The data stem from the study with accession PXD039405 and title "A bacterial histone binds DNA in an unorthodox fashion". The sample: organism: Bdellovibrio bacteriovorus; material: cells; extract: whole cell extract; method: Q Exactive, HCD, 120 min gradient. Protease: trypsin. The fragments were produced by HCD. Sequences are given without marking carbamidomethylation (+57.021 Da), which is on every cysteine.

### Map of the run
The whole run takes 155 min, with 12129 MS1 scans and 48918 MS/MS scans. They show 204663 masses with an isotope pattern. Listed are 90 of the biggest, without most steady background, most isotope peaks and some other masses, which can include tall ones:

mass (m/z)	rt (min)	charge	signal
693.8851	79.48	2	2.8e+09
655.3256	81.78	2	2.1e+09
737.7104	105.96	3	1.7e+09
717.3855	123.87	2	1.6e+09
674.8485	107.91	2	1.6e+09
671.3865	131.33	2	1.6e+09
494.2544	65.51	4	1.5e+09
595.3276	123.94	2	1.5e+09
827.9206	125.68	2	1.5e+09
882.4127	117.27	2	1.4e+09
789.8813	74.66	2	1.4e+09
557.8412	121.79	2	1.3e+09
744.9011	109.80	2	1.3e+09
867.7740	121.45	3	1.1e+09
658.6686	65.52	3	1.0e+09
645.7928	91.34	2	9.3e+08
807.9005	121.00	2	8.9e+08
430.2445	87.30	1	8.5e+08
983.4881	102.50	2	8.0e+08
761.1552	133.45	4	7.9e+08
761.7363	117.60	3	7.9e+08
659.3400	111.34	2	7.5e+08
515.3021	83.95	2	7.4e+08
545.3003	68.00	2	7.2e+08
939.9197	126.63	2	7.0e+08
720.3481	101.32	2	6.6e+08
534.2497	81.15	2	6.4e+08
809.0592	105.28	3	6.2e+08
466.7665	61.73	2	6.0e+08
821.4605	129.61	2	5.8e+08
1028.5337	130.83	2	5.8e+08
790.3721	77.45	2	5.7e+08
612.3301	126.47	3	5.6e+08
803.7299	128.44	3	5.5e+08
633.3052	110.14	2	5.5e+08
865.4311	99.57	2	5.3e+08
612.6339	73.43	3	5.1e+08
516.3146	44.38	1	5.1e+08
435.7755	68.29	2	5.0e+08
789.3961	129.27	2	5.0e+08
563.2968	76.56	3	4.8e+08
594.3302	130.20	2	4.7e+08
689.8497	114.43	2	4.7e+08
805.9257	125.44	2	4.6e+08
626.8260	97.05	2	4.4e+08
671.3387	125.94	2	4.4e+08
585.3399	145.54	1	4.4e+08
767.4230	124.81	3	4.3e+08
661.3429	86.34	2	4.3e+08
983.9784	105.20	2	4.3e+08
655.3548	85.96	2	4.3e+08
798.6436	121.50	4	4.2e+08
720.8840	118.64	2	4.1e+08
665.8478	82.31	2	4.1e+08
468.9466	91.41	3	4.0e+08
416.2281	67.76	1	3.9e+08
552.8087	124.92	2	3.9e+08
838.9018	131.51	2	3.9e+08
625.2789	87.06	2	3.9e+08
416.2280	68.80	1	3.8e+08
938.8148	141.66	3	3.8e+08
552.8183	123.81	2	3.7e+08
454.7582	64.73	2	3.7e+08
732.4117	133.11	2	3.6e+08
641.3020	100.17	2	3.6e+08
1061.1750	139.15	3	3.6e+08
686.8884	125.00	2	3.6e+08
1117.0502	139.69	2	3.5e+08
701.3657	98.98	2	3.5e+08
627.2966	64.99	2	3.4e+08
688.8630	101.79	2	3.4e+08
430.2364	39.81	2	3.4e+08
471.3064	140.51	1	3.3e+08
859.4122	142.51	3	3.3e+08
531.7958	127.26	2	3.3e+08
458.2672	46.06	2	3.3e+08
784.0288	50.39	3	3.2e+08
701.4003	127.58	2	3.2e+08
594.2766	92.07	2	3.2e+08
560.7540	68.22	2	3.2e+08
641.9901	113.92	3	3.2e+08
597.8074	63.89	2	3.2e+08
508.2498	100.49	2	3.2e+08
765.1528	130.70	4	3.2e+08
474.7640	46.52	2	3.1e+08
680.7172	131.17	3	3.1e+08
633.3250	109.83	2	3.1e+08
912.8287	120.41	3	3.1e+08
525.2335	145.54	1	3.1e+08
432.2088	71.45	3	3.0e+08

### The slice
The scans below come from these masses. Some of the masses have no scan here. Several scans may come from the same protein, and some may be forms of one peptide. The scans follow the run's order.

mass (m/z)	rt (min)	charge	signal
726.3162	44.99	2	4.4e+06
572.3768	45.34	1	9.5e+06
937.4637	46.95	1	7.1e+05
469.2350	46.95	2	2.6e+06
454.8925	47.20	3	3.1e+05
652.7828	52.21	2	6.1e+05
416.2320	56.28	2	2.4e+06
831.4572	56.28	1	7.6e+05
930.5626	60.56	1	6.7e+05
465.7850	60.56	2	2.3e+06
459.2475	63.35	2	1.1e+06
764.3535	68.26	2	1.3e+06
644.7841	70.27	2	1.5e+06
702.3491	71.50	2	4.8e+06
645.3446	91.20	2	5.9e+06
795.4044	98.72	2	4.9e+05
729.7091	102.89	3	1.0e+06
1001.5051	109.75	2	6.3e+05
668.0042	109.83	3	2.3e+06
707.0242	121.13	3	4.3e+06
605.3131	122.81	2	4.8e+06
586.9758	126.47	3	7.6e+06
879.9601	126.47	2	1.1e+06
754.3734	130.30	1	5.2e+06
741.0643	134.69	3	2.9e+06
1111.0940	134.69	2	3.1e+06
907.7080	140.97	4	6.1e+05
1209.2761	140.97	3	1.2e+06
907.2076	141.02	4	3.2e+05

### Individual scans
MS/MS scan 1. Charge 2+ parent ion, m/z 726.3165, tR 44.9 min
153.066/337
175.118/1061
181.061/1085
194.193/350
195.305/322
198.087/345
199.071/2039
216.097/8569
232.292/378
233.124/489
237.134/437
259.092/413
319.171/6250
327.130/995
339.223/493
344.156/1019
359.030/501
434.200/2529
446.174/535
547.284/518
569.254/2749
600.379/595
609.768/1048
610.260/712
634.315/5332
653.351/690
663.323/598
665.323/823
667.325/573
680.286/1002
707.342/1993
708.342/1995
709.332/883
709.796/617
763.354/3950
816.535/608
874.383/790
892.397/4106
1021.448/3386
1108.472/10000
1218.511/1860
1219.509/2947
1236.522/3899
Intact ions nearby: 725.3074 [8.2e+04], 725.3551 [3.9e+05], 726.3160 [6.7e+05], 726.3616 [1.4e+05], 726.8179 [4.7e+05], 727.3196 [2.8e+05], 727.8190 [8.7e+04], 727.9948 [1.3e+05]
Top candidate: SQQSEEESLDGSR
Probability correct: 0.99
Ion assignments: 175.118 -> y1; 198.087 -> b2-H2O; 199.071 -> b2-NH3; 216.097 -> b2; 259.092 -> EE internal; 319.171 -> y3; 327.130 -> b3-NH3; 344.156 -> b3; 434.200 -> y4; 547.284 -> y5; 609.768 -> y11-H2O^2; 610.260 -> y11-NH3^2; 634.315 -> y6; 763.354 -> y7; 874.383 -> y8-H2O; 892.397 -> y8; 1021.448 -> y9; 1108.472 -> y10; 1218.511 -> y11-H2O; 1219.509 -> y11-NH3; 1236.522 -> y11

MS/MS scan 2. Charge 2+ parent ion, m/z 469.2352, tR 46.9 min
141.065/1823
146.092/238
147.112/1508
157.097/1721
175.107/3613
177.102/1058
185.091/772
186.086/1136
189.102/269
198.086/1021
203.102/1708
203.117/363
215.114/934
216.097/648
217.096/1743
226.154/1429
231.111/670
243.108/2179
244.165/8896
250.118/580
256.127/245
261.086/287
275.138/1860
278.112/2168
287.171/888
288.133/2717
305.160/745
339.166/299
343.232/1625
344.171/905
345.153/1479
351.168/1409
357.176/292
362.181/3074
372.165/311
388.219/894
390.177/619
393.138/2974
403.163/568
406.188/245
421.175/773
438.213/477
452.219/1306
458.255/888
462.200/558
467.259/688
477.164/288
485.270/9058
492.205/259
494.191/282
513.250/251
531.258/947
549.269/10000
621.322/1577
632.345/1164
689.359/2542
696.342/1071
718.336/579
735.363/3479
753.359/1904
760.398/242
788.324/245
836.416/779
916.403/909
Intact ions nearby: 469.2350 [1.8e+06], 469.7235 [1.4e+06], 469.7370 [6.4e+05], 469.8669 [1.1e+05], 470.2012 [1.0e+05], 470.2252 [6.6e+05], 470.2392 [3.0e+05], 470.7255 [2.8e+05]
Top candidate: TTNYDVPK
Probability correct: 0.99
Ion assignments: 147.112 -> y1; 175.107 -> a2; 185.091 -> b2-H2O; 203.102 -> b2; 226.154 -> y2-H2O; 244.165 -> y2; 343.232 -> y3; 393.138 -> NYD internal; 458.255 -> y4; 462.200 -> b4-H2O; 492.205 -> NYDV internal; 621.322 -> y5; 718.336 -> y6-NH3; 735.363 -> y6; 836.416 -> y7

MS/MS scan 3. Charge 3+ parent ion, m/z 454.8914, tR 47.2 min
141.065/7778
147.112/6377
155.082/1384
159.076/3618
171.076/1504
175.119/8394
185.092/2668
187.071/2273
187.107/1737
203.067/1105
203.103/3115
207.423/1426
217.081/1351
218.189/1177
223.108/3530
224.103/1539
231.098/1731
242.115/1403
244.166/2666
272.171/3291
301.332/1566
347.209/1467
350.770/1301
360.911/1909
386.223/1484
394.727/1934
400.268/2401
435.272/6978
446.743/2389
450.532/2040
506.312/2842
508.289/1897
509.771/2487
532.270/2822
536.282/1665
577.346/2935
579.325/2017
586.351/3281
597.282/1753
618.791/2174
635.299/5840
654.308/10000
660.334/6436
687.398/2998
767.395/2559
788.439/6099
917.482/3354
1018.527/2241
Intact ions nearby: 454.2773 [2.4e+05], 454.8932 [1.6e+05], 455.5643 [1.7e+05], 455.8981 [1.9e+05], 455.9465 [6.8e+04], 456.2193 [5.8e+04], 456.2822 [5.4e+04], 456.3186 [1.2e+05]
Top candidate: ADGTTETTWKPR
Probability correct: 0.99
Ion assignments: 159.076 -> a2; 175.119 -> y1; 187.071 -> b2; 272.171 -> y2; 394.727 -> y6^2; 400.268 -> y3; 509.771 -> y8^2; 586.351 -> y4; 687.398 -> y5; 788.439 -> y6; 917.482 -> y7; 1018.527 -> y8

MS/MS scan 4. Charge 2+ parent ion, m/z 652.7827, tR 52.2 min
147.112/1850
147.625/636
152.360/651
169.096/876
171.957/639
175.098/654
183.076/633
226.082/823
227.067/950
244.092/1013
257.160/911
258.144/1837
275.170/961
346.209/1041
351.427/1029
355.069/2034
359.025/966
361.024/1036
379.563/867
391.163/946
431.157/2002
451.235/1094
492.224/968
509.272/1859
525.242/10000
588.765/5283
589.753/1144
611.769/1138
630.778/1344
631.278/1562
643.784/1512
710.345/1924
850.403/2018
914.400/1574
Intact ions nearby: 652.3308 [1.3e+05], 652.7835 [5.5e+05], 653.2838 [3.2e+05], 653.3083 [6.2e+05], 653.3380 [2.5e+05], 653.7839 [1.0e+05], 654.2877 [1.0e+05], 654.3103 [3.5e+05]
Top candidate: QDFGM(ox)NSYAQK
Probability correct: 0.99
Ion assignments: 147.112 -> y1; 226.082 -> b2-H2O; 227.067 -> b2-NH3; 244.092 -> b2; 257.160 -> y2-H2O; 258.144 -> y2-NH3; 275.170 -> y2; 346.209 -> y3; 391.163 -> b3; 431.157 -> b4-NH3; 509.272 -> y4; 643.784 -> p-H2O^2; 710.345 -> y6; 850.403 -> y8-CH4SO; 914.400 -> y8

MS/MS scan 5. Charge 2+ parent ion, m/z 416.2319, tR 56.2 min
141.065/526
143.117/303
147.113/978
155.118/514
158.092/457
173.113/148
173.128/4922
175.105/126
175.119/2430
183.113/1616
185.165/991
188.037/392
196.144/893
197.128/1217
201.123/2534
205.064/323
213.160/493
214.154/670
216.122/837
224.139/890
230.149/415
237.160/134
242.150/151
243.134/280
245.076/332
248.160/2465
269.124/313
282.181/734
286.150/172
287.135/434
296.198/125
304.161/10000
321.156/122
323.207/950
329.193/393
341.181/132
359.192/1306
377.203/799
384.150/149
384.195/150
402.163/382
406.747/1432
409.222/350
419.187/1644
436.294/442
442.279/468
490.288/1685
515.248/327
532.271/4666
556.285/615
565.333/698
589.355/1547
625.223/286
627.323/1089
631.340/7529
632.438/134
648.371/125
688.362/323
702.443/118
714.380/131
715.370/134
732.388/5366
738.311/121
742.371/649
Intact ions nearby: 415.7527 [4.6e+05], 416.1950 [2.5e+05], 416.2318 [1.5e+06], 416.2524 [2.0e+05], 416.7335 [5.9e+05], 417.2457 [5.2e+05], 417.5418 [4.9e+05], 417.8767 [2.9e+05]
Top candidate: VTVLDER
Probability correct: 0.99
Ion assignments: 158.092 -> y1-NH3; 173.128 -> a2; 175.119 -> y1; 183.113 -> b2-H2O; 185.165 -> VL-CO internal; 201.123 -> b2; 213.160 -> VL internal; 245.076 -> DE internal; 282.181 -> b3-H2O; 286.150 -> y2-H2O; 287.135 -> y2-NH3; 304.161 -> y2; 402.163 -> y3-NH3; 419.187 -> y3; 515.248 -> y4-NH3; 532.271 -> y4; 631.340 -> y5; 714.380 -> y6-H2O; 732.388 -> y6

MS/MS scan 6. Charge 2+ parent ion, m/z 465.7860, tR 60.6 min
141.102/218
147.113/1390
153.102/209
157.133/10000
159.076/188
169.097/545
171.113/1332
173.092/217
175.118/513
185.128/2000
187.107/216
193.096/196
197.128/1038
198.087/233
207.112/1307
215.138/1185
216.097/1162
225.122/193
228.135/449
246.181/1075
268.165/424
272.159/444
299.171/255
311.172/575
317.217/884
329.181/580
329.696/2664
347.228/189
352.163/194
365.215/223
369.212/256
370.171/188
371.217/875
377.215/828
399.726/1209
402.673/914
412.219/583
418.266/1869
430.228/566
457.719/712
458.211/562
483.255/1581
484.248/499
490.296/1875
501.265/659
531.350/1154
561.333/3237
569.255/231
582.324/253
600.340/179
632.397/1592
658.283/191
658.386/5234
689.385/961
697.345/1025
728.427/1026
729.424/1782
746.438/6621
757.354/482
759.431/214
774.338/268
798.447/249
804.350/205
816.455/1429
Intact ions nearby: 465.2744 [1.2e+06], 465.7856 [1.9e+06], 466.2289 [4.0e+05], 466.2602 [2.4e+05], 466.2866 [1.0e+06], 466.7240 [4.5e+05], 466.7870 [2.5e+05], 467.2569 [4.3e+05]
Top candidate: AINTLTAVK
Probability correct: 0.99
Ion assignments: 147.113 -> y1; 157.133 -> a2; 173.092 -> TA internal; 185.128 -> b2; 197.128 -> TL-H2O internal; 198.087 -> NT-H2O internal; 215.138 -> TL internal; 216.097 -> NT internal; 228.135 -> IN internal; 246.181 -> y2; 299.171 -> b3; 311.172 -> INT-H2O internal; 317.217 -> y3; 329.181 -> INT internal; 418.266 -> y4; 430.228 -> NTLT internal; 531.350 -> y5; 632.397 -> y6; 728.427 -> y7-H2O; 746.438 -> y7
Another precursor seems to contribute: LGTPALTTR, 2+, precursor 465.27. Ions: 171.113 -> b2; 175.118 -> y1; 272.159 -> b3; 369.212 -> b4; 377.215 -> y3; 490.296 -> y4; 561.333 -> y5; 658.386 -> y6; 759.431 -> y7; 816.455 -> y8

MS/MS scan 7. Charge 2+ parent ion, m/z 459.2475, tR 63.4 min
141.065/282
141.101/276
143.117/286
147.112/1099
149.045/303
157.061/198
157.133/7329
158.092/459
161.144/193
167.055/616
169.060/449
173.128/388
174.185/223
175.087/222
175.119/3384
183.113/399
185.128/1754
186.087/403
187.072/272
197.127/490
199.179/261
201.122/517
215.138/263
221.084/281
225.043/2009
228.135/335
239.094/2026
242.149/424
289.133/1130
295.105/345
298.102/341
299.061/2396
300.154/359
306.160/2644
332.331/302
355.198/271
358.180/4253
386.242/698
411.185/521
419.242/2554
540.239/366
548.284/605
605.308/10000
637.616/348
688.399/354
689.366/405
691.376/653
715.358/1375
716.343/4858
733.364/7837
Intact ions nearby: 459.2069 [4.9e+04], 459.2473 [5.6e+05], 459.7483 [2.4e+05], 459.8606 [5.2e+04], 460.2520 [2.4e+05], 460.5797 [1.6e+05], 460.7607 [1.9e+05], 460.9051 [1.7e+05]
Top candidate: ALQGELMR
Probability correct: 0.99
Ion assignments: 157.133 -> a2; 158.092 -> y1-NH3; 169.060 -> GE-H2O internal; 175.119 -> y1; 185.128 -> b2; 186.087 -> QG internal; 187.072 -> GE internal; 242.149 -> LQ internal; 289.133 -> y2-NH3; 300.154 -> GEL internal; 306.160 -> y2; 358.180 -> y6-H2O^2; 419.242 -> y3; 548.284 -> y4; 605.308 -> y5; 715.358 -> y6-H2O; 716.343 -> y6-NH3; 733.364 -> y6

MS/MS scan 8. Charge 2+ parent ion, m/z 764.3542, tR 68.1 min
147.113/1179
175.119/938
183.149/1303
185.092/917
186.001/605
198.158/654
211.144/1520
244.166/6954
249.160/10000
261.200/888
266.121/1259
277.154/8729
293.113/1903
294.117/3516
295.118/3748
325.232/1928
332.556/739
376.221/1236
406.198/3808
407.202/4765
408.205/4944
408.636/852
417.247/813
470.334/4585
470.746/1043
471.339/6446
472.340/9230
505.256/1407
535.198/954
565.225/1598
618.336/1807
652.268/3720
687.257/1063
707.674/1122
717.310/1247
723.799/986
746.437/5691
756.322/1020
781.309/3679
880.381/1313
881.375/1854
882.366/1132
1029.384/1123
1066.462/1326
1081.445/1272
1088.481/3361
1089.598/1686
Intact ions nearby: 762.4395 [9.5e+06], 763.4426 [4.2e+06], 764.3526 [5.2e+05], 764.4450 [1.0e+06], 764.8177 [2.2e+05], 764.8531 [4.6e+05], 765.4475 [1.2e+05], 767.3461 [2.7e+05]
Top candidate: YLVANSVEGM(ox)DADK
Probability correct: 0.99
Ion assignments: 147.113 -> y1; 249.160 -> a2; 277.154 -> b2; 376.221 -> b3; 652.268 -> y6; 781.309 -> y7; 880.381 -> y8; 1081.445 -> y10; 1088.481 -> y11-CH4SO

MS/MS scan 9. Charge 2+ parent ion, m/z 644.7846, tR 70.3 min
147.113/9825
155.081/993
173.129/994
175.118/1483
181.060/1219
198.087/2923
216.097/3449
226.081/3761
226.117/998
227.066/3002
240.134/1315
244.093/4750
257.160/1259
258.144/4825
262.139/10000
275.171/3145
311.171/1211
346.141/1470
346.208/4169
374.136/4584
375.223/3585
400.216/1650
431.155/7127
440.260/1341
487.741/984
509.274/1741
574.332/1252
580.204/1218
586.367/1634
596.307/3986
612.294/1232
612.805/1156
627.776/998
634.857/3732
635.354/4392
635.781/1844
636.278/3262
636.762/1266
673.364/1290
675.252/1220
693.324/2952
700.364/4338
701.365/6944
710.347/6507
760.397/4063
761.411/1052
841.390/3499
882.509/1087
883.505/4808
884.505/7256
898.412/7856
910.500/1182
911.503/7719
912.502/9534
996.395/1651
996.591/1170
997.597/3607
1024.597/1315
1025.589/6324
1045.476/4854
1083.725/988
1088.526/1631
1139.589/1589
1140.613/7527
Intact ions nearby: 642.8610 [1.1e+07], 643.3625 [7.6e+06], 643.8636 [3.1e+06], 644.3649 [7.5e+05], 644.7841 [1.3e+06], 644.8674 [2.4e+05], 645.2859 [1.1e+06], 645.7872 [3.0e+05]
Against scan 4, the neutral mass is about 16.00 Da lighter. Recurring here: that scan's b2, y1, y2, y3, y4 and y6. Moved by the same mass: that scan's y8 to 898.412.
Top candidate: QDFGMNSYAQK
Probability correct: 0.99
Ion assignments: 147.113 -> y1; 216.097 -> a2; 226.081 -> b2-H2O; 227.066 -> b2-NH3; 244.093 -> b2; 257.160 -> y2-H2O; 258.144 -> y2-NH3; 275.171 -> y2; 346.208 -> y3; 374.136 -> b3-NH3; 431.155 -> b4-NH3; 509.274 -> y4; 596.307 -> y5; 635.781 -> p-H2O^2; 636.278 -> p-NH3^2; 675.252 -> b6-H2O; 693.324 -> y6-NH3; 710.347 -> y6; 841.390 -> y7; 898.412 -> y8; 996.395 -> b9-H2O; 1045.476 -> y9

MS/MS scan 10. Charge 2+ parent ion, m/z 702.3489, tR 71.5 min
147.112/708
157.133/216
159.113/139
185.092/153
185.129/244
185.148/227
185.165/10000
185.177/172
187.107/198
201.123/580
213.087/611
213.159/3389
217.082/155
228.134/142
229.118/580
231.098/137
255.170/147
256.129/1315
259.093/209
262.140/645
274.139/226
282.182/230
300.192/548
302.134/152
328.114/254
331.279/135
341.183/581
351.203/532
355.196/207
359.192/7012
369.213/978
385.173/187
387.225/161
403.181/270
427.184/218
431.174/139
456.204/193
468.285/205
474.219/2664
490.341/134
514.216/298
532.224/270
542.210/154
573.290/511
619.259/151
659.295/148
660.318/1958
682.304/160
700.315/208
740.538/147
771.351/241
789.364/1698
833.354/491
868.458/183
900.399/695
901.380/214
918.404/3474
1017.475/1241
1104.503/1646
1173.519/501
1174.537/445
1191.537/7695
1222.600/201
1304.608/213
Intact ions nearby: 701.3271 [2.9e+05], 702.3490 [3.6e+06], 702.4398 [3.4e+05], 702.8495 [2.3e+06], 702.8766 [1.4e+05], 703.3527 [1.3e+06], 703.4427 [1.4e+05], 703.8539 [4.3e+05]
Top candidate: VISSVEESVDPDK
Probability correct: 0.99
Ion assignments: 147.112 -> y1; 159.113 -> SV-CO internal; 185.092 -> DP-CO internal; 185.165 -> a2; 187.107 -> SV internal; 201.123 -> IS internal; 213.087 -> DP internal; 213.159 -> b2; 217.082 -> ES internal; 229.118 -> VE internal; 231.098 -> EE-CO internal; 256.129 -> SSV-H2O internal; 259.093 -> EE internal; 262.140 -> y2; 274.139 -> SSV internal; 282.182 -> b3-H2O; 300.192 -> b3; 302.134 -> SVD internal; 328.114 -> DPD internal; 341.183 -> y3-H2O; 359.192 -> y3; 369.213 -> b4-H2O; 387.225 -> b4; 403.181 -> SSVE internal; 427.184 -> VDPD internal; 431.174 -> ESVD internal; 456.204 -> y4-H2O; 468.285 -> b5-H2O; 474.219 -> y4; 573.290 -> y5; 660.318 -> y6; 771.351 -> y7-H2O; 789.364 -> y7; 900.399 -> y8-H2O; 901.380 -> y8-NH3; 918.404 -> y8; 1017.475 -> y9; 1104.503 -> y10; 1173.519 -> y11-H2O; 1191.537 -> y11; 1304.608 -> y12

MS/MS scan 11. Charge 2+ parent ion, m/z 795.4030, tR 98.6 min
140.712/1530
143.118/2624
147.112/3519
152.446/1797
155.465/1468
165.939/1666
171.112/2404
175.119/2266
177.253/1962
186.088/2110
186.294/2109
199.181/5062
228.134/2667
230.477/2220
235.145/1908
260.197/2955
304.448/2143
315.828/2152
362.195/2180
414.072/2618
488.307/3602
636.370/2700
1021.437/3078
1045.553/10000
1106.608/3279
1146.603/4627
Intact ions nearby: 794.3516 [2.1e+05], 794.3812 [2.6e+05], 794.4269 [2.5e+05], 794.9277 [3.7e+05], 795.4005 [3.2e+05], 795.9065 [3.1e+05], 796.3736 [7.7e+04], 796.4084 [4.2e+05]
Top candidate: VADGTTGGSNELLDLK
Probability correct: 0.90
Ion assignments: 143.118 -> a2; 147.112 -> y1; 171.112 -> b2; 260.197 -> y2; 488.307 -> y4; 1045.553 -> y10; 1146.603 -> y11

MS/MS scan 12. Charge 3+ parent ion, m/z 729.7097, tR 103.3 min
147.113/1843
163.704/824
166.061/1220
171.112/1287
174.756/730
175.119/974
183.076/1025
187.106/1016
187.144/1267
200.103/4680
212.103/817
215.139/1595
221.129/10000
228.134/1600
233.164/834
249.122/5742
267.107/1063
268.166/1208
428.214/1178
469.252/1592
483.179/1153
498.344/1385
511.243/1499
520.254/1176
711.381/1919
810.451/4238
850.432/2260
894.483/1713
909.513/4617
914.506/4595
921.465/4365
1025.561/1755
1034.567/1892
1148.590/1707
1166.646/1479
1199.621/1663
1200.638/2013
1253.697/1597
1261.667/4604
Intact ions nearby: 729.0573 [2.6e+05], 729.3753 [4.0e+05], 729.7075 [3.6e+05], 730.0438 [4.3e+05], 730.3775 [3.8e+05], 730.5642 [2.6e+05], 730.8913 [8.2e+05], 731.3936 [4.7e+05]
Top candidate: TFLEEGGQASASVVVELHQGK via the M+1 peak
Probability correct: 0.90
Ion assignments: 147.113 -> y1; 187.106 -> y2-NH3; 221.129 -> a2; 249.122 -> b2; 469.252 -> y4; 711.381 -> y6; 810.451 -> y7; 909.513 -> y8; 1166.646 -> y11; 1253.697 -> y12

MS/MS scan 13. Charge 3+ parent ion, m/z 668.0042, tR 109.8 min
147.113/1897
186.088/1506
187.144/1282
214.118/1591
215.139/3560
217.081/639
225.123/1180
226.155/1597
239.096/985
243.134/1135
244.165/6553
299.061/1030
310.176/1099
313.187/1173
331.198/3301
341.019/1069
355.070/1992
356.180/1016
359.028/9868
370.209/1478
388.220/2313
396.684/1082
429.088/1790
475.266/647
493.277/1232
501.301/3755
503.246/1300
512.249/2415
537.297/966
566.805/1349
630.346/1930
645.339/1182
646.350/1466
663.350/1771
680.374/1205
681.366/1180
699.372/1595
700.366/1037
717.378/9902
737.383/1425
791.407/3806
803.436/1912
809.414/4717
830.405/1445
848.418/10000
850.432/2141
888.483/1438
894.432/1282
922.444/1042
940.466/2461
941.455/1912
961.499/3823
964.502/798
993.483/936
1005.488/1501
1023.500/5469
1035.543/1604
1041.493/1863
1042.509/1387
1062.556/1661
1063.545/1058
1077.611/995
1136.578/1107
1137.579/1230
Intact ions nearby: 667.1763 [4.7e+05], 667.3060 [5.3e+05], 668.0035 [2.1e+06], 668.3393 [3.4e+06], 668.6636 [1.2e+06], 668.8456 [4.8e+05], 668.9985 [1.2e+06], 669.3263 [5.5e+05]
Top candidate: ELLHSTQMTLMSEIGSPK
Probability correct: 0.99
Ion assignments: 147.113 -> y1; 215.139 -> a2; 217.081 -> SE internal; 225.123 -> b2-H2O; 226.155 -> y2-H2O; 243.134 -> b2; 244.165 -> y2; 313.187 -> y3-H2O; 331.198 -> y3; 370.209 -> y4-H2O; 388.220 -> y4; 475.266 -> b4-H2O; 493.277 -> b4; 501.301 -> y5; 512.249 -> b9-H2O^2; 630.346 -> y6; 663.350 -> b6-H2O; 681.366 -> b6; 699.372 -> y7-H2O; 717.378 -> y7; 791.407 -> b7-H2O; 809.414 -> b7; 830.405 -> y8-H2O; 848.418 -> y8; 922.444 -> b8-H2O; 940.466 -> b8; 961.499 -> y9; 1023.500 -> b9-H2O; 1041.493 -> b9; 1062.556 -> y10; 1136.578 -> b10-H2O; 1137.579 -> b10-H2O+i

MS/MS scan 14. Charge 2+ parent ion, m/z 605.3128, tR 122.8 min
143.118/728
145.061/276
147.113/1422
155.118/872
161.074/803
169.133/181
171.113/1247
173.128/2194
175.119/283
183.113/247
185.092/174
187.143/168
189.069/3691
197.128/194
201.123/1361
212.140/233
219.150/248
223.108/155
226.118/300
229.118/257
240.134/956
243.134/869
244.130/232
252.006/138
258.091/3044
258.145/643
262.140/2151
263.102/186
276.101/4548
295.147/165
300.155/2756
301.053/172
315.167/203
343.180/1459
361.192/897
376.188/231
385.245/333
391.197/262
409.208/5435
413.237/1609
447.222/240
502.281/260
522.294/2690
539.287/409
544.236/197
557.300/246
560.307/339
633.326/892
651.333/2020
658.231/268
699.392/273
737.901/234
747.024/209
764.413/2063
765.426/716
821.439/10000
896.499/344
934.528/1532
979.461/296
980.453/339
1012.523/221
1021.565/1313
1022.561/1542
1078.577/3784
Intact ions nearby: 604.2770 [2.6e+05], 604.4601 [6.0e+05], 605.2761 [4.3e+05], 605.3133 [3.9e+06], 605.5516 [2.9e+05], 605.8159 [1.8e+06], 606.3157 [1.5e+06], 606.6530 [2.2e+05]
Top candidate: MGSIGLEIFDK
Probability correct: 0.99
Ion assignments: 143.118 -> IG-CO internal; 145.061 -> GS internal; 147.113 -> y1; 161.074 -> a2; 171.113 -> IG internal; 173.128 -> SI-CO internal; 183.113 -> SI-H2O internal; 189.069 -> b2; 201.123 -> SI internal; 240.134 -> GSI-H2O internal; 243.134 -> LE internal; 244.130 -> y2-H2O; 258.091 -> b3-H2O; 258.145 -> GSI internal; 262.140 -> y2; 263.102 -> FD internal; 276.101 -> b3; 300.155 -> GLE internal; 315.167 -> GSIG internal; 376.188 -> IFD internal; 391.197 -> y3-H2O; 409.208 -> y3; 413.237 -> IGLE internal; 502.281 -> y9-H2O^2; 522.294 -> y4; 633.326 -> y5-H2O; 651.333 -> y5; 764.413 -> y6; 821.439 -> y7; 934.528 -> y8; 1078.577 -> y10

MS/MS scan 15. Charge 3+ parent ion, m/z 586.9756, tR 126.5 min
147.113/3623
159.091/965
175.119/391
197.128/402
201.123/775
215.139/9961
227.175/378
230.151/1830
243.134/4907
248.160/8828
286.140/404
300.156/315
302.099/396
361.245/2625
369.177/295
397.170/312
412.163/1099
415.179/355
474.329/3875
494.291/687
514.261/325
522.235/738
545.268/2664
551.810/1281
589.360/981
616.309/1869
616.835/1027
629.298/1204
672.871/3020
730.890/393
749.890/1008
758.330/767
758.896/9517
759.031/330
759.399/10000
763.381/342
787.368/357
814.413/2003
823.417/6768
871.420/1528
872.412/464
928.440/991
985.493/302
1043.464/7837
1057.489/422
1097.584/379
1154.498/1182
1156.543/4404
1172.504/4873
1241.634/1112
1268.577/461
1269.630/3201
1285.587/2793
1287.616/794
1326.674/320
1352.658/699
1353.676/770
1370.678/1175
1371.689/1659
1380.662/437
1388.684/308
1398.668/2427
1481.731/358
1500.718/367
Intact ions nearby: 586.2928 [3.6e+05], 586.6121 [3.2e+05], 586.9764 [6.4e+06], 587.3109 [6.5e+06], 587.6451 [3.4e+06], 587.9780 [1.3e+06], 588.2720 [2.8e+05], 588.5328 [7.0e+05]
Top candidate: IEGDLEDRIEDILTK
Probability correct: 0.99
Ion assignments: 147.113 -> y1; 215.139 -> a2; 227.175 -> IL internal; 230.151 -> y2-H2O; 243.134 -> b2; 248.160 -> y2; 286.140 -> GDL internal; 300.156 -> b3; 302.099 -> EGD internal; 361.245 -> y3; 397.170 -> b4-H2O; 415.179 -> b4; 474.329 -> y4; 494.291 -> y8^2; 514.261 -> LEDR internal; 551.810 -> y9^2; 589.360 -> y5; 672.871 -> y11^2; 749.890 -> y13-H2O^2; 758.896 -> y13^2; 759.399 -> y13^2+i; 814.413 -> y14-H2O^2; 823.417 -> y14^2; 928.440 -> b8; 1268.577 -> b11-NH3; 1285.587 -> b11; 1370.678 -> a12; 1371.689 -> a12+i; 1380.662 -> b12-H2O; 1398.668 -> b12

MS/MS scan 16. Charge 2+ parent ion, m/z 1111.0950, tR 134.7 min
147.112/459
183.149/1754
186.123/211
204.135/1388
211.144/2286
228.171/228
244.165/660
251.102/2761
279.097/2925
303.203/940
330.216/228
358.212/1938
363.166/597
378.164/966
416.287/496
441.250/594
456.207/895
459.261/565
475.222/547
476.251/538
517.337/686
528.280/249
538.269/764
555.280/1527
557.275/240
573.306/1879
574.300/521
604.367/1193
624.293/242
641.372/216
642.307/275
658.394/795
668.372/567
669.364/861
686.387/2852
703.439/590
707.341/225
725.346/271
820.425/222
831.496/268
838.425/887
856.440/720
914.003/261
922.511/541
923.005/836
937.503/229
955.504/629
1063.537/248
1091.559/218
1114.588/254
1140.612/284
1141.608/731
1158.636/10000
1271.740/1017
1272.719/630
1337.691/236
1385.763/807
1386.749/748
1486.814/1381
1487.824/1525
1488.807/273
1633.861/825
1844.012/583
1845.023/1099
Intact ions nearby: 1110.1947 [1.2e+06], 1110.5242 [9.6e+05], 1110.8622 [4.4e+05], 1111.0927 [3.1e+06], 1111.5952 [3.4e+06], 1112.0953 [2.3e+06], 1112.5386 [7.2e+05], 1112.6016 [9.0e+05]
Top candidate: DYVPLFTNIPTEQVSTIVGK
Probability correct: 0.99
Ion assignments: 147.112 -> y1; 183.149 -> PL-CO internal; 186.123 -> y2-H2O; 204.135 -> y2; 211.144 -> PL internal; 251.102 -> a2; 279.097 -> b2; 303.203 -> y3; 358.212 -> PLF internal; 363.166 -> FTN internal; 378.164 -> b3; 416.287 -> y4; 456.207 -> PTEQ internal; 459.261 -> PLFT internal; 475.222 -> b4; 476.251 -> LFTN internal; 517.337 -> y5; 555.280 -> PTEQV internal; 573.306 -> PLFTN internal; 604.367 -> y6; 642.307 -> PTEQVS internal; 686.387 -> PLFTNI internal; 703.439 -> y7; 831.496 -> y8; 914.003 -> y17-NH3^2; 922.511 -> y17^2; 923.005 -> y17^2+i; 1063.537 -> b9; 1140.612 -> y11-H2O; 1141.608 -> y11-NH3; 1158.636 -> y11; 1385.763 -> y13; 1486.814 -> y14; 1487.824 -> y14+i; 1633.861 -> y15; 1844.012 -> y17; 1845.023 -> y17+i

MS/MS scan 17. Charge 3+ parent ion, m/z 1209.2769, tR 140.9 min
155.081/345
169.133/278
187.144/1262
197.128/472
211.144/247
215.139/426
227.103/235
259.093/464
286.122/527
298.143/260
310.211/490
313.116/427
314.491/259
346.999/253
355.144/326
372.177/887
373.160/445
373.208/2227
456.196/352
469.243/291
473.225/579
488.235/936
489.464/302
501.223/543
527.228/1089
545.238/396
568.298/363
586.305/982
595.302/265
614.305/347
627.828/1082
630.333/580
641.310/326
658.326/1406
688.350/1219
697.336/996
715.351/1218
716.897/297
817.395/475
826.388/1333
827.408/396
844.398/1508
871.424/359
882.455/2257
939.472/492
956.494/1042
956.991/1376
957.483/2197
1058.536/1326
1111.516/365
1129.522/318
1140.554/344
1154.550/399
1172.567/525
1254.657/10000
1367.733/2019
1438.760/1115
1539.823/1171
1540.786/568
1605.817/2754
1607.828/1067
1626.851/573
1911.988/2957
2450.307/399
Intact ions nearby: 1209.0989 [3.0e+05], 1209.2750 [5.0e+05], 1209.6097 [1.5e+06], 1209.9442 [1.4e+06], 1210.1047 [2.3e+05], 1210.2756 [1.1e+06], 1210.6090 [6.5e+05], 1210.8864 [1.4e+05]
Top candidate: TIEELEELQSVDNTLPGMSTALPVLQESIDPEK
Probability correct: 0.99
Ion assignments: 155.081 -> PG internal; 187.144 -> a2; 197.128 -> b2-H2O; 211.144 -> LP internal; 215.139 -> b2; 227.103 -> PE internal; 259.093 -> EE internal; 286.122 -> PGM internal; 310.211 -> LPV internal; 372.177 -> IEE internal; 373.208 -> y3; 473.225 -> b4; 488.235 -> y4; 501.223 -> EELE internal; 545.238 -> PGMSTA internal; 568.298 -> b5-H2O; 586.305 -> b5; 627.828 -> y11^2; 688.350 -> y6; 697.336 -> b6-H2O; 715.351 -> b6; 817.395 -> y7; 826.388 -> b7-H2O; 844.398 -> b7; 939.472 -> b8-H2O; 956.494 -> y18^2; 956.991 -> y18^2+i; 957.483 -> b8; 1058.536 -> y9; 1154.550 -> b10-H2O; 1172.567 -> b10; 1254.657 -> y11; 1367.733 -> y12; 1438.760 -> y13; 1539.823 -> y14; 1626.851 -> y15; 1911.988 -> y18

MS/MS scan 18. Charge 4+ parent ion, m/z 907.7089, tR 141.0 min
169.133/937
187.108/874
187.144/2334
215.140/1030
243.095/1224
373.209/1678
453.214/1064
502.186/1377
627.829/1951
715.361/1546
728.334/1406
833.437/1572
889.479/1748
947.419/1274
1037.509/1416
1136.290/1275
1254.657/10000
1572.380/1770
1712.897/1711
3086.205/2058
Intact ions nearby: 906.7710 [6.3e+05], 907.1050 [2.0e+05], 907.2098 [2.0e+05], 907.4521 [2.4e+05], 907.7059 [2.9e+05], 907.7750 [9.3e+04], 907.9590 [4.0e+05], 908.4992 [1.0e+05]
Top candidate: TIEELEELQSVDNTLPGMSTALPVLQESIDPEK via the M+2 peak
Probability correct: 0.60
Ion assignments: 187.108 -> y3^2; 187.144 -> a2; 215.140 -> b2; 373.209 -> y3; 627.829 -> y11^2; 715.361 -> b6; 1254.657 -> y11

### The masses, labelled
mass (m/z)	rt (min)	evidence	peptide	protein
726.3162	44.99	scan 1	SQQSEEESLDGSR	fliF
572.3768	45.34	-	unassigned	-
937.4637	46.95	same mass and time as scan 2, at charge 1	TTNYDVPK	fliF
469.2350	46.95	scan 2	TTNYDVPK	fliF
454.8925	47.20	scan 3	ADGTTETTWKPR	fliF
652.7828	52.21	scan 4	QDFGM(ox)NSYAQK	fliF
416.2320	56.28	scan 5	VTVLDER	fliF
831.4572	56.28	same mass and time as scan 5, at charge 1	VTVLDER	fliF
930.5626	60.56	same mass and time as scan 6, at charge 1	AINTLTAVK	fliF
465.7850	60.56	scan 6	AINTLTAVK	fliF
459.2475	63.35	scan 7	ALQGELMR	fliF
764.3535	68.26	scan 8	YLVANSVEGM(ox)DADK	fliF
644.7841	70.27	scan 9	QDFGMNSYAQK	fliF
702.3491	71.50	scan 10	VISSVEESVDPDK	fliF
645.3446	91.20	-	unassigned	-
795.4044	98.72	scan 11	VADGTTGGSNELLDLK	fliF
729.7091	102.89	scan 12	TFLEEGGQASASVVVELHQGK via the M+1 peak	fliF
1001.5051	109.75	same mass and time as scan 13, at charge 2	ELLHSTQMTLMSEIGSPK	fliF
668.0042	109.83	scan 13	ELLHSTQMTLMSEIGSPK	fliF
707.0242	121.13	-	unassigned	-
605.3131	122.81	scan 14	MGSIGLEIFDK	fliF
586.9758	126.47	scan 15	IEGDLEDRIEDILTK	fliF
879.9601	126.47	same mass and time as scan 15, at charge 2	IEGDLEDRIEDILTK	fliF
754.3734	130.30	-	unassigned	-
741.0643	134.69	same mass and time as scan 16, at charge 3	DYVPLFTNIPTEQVSTIVGK	fliF
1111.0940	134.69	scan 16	DYVPLFTNIPTEQVSTIVGK	fliF
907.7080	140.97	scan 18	TIEELEELQSVDNTLPGMSTALPVLQESIDPEK via the M+2 peak (uncertain)	fliF, if the peptide is right
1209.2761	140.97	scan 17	TIEELEELQSVDNTLPGMSTALPVLQESIDPEK	fliF
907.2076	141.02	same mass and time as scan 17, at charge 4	TIEELEELQSVDNTLPGMSTALPVLQESIDPEK	fliF

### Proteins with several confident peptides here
- Scans 1, 2, 3, 4, 5, 6, 7, 8, 9, 10, 11, 12, 13, 14, 15, 16 and 17: 16 peptides of Flagellar M-ring protein (fliF, Q6MHY0). These scans cover residues 49-68, 90-129, 135-151, 164-184, 196-216, 223-238, 241-255, 274-286, 291-303, 337-344, 375-386 and 483-515 of its 549 residues. Scan 18 may belong here too.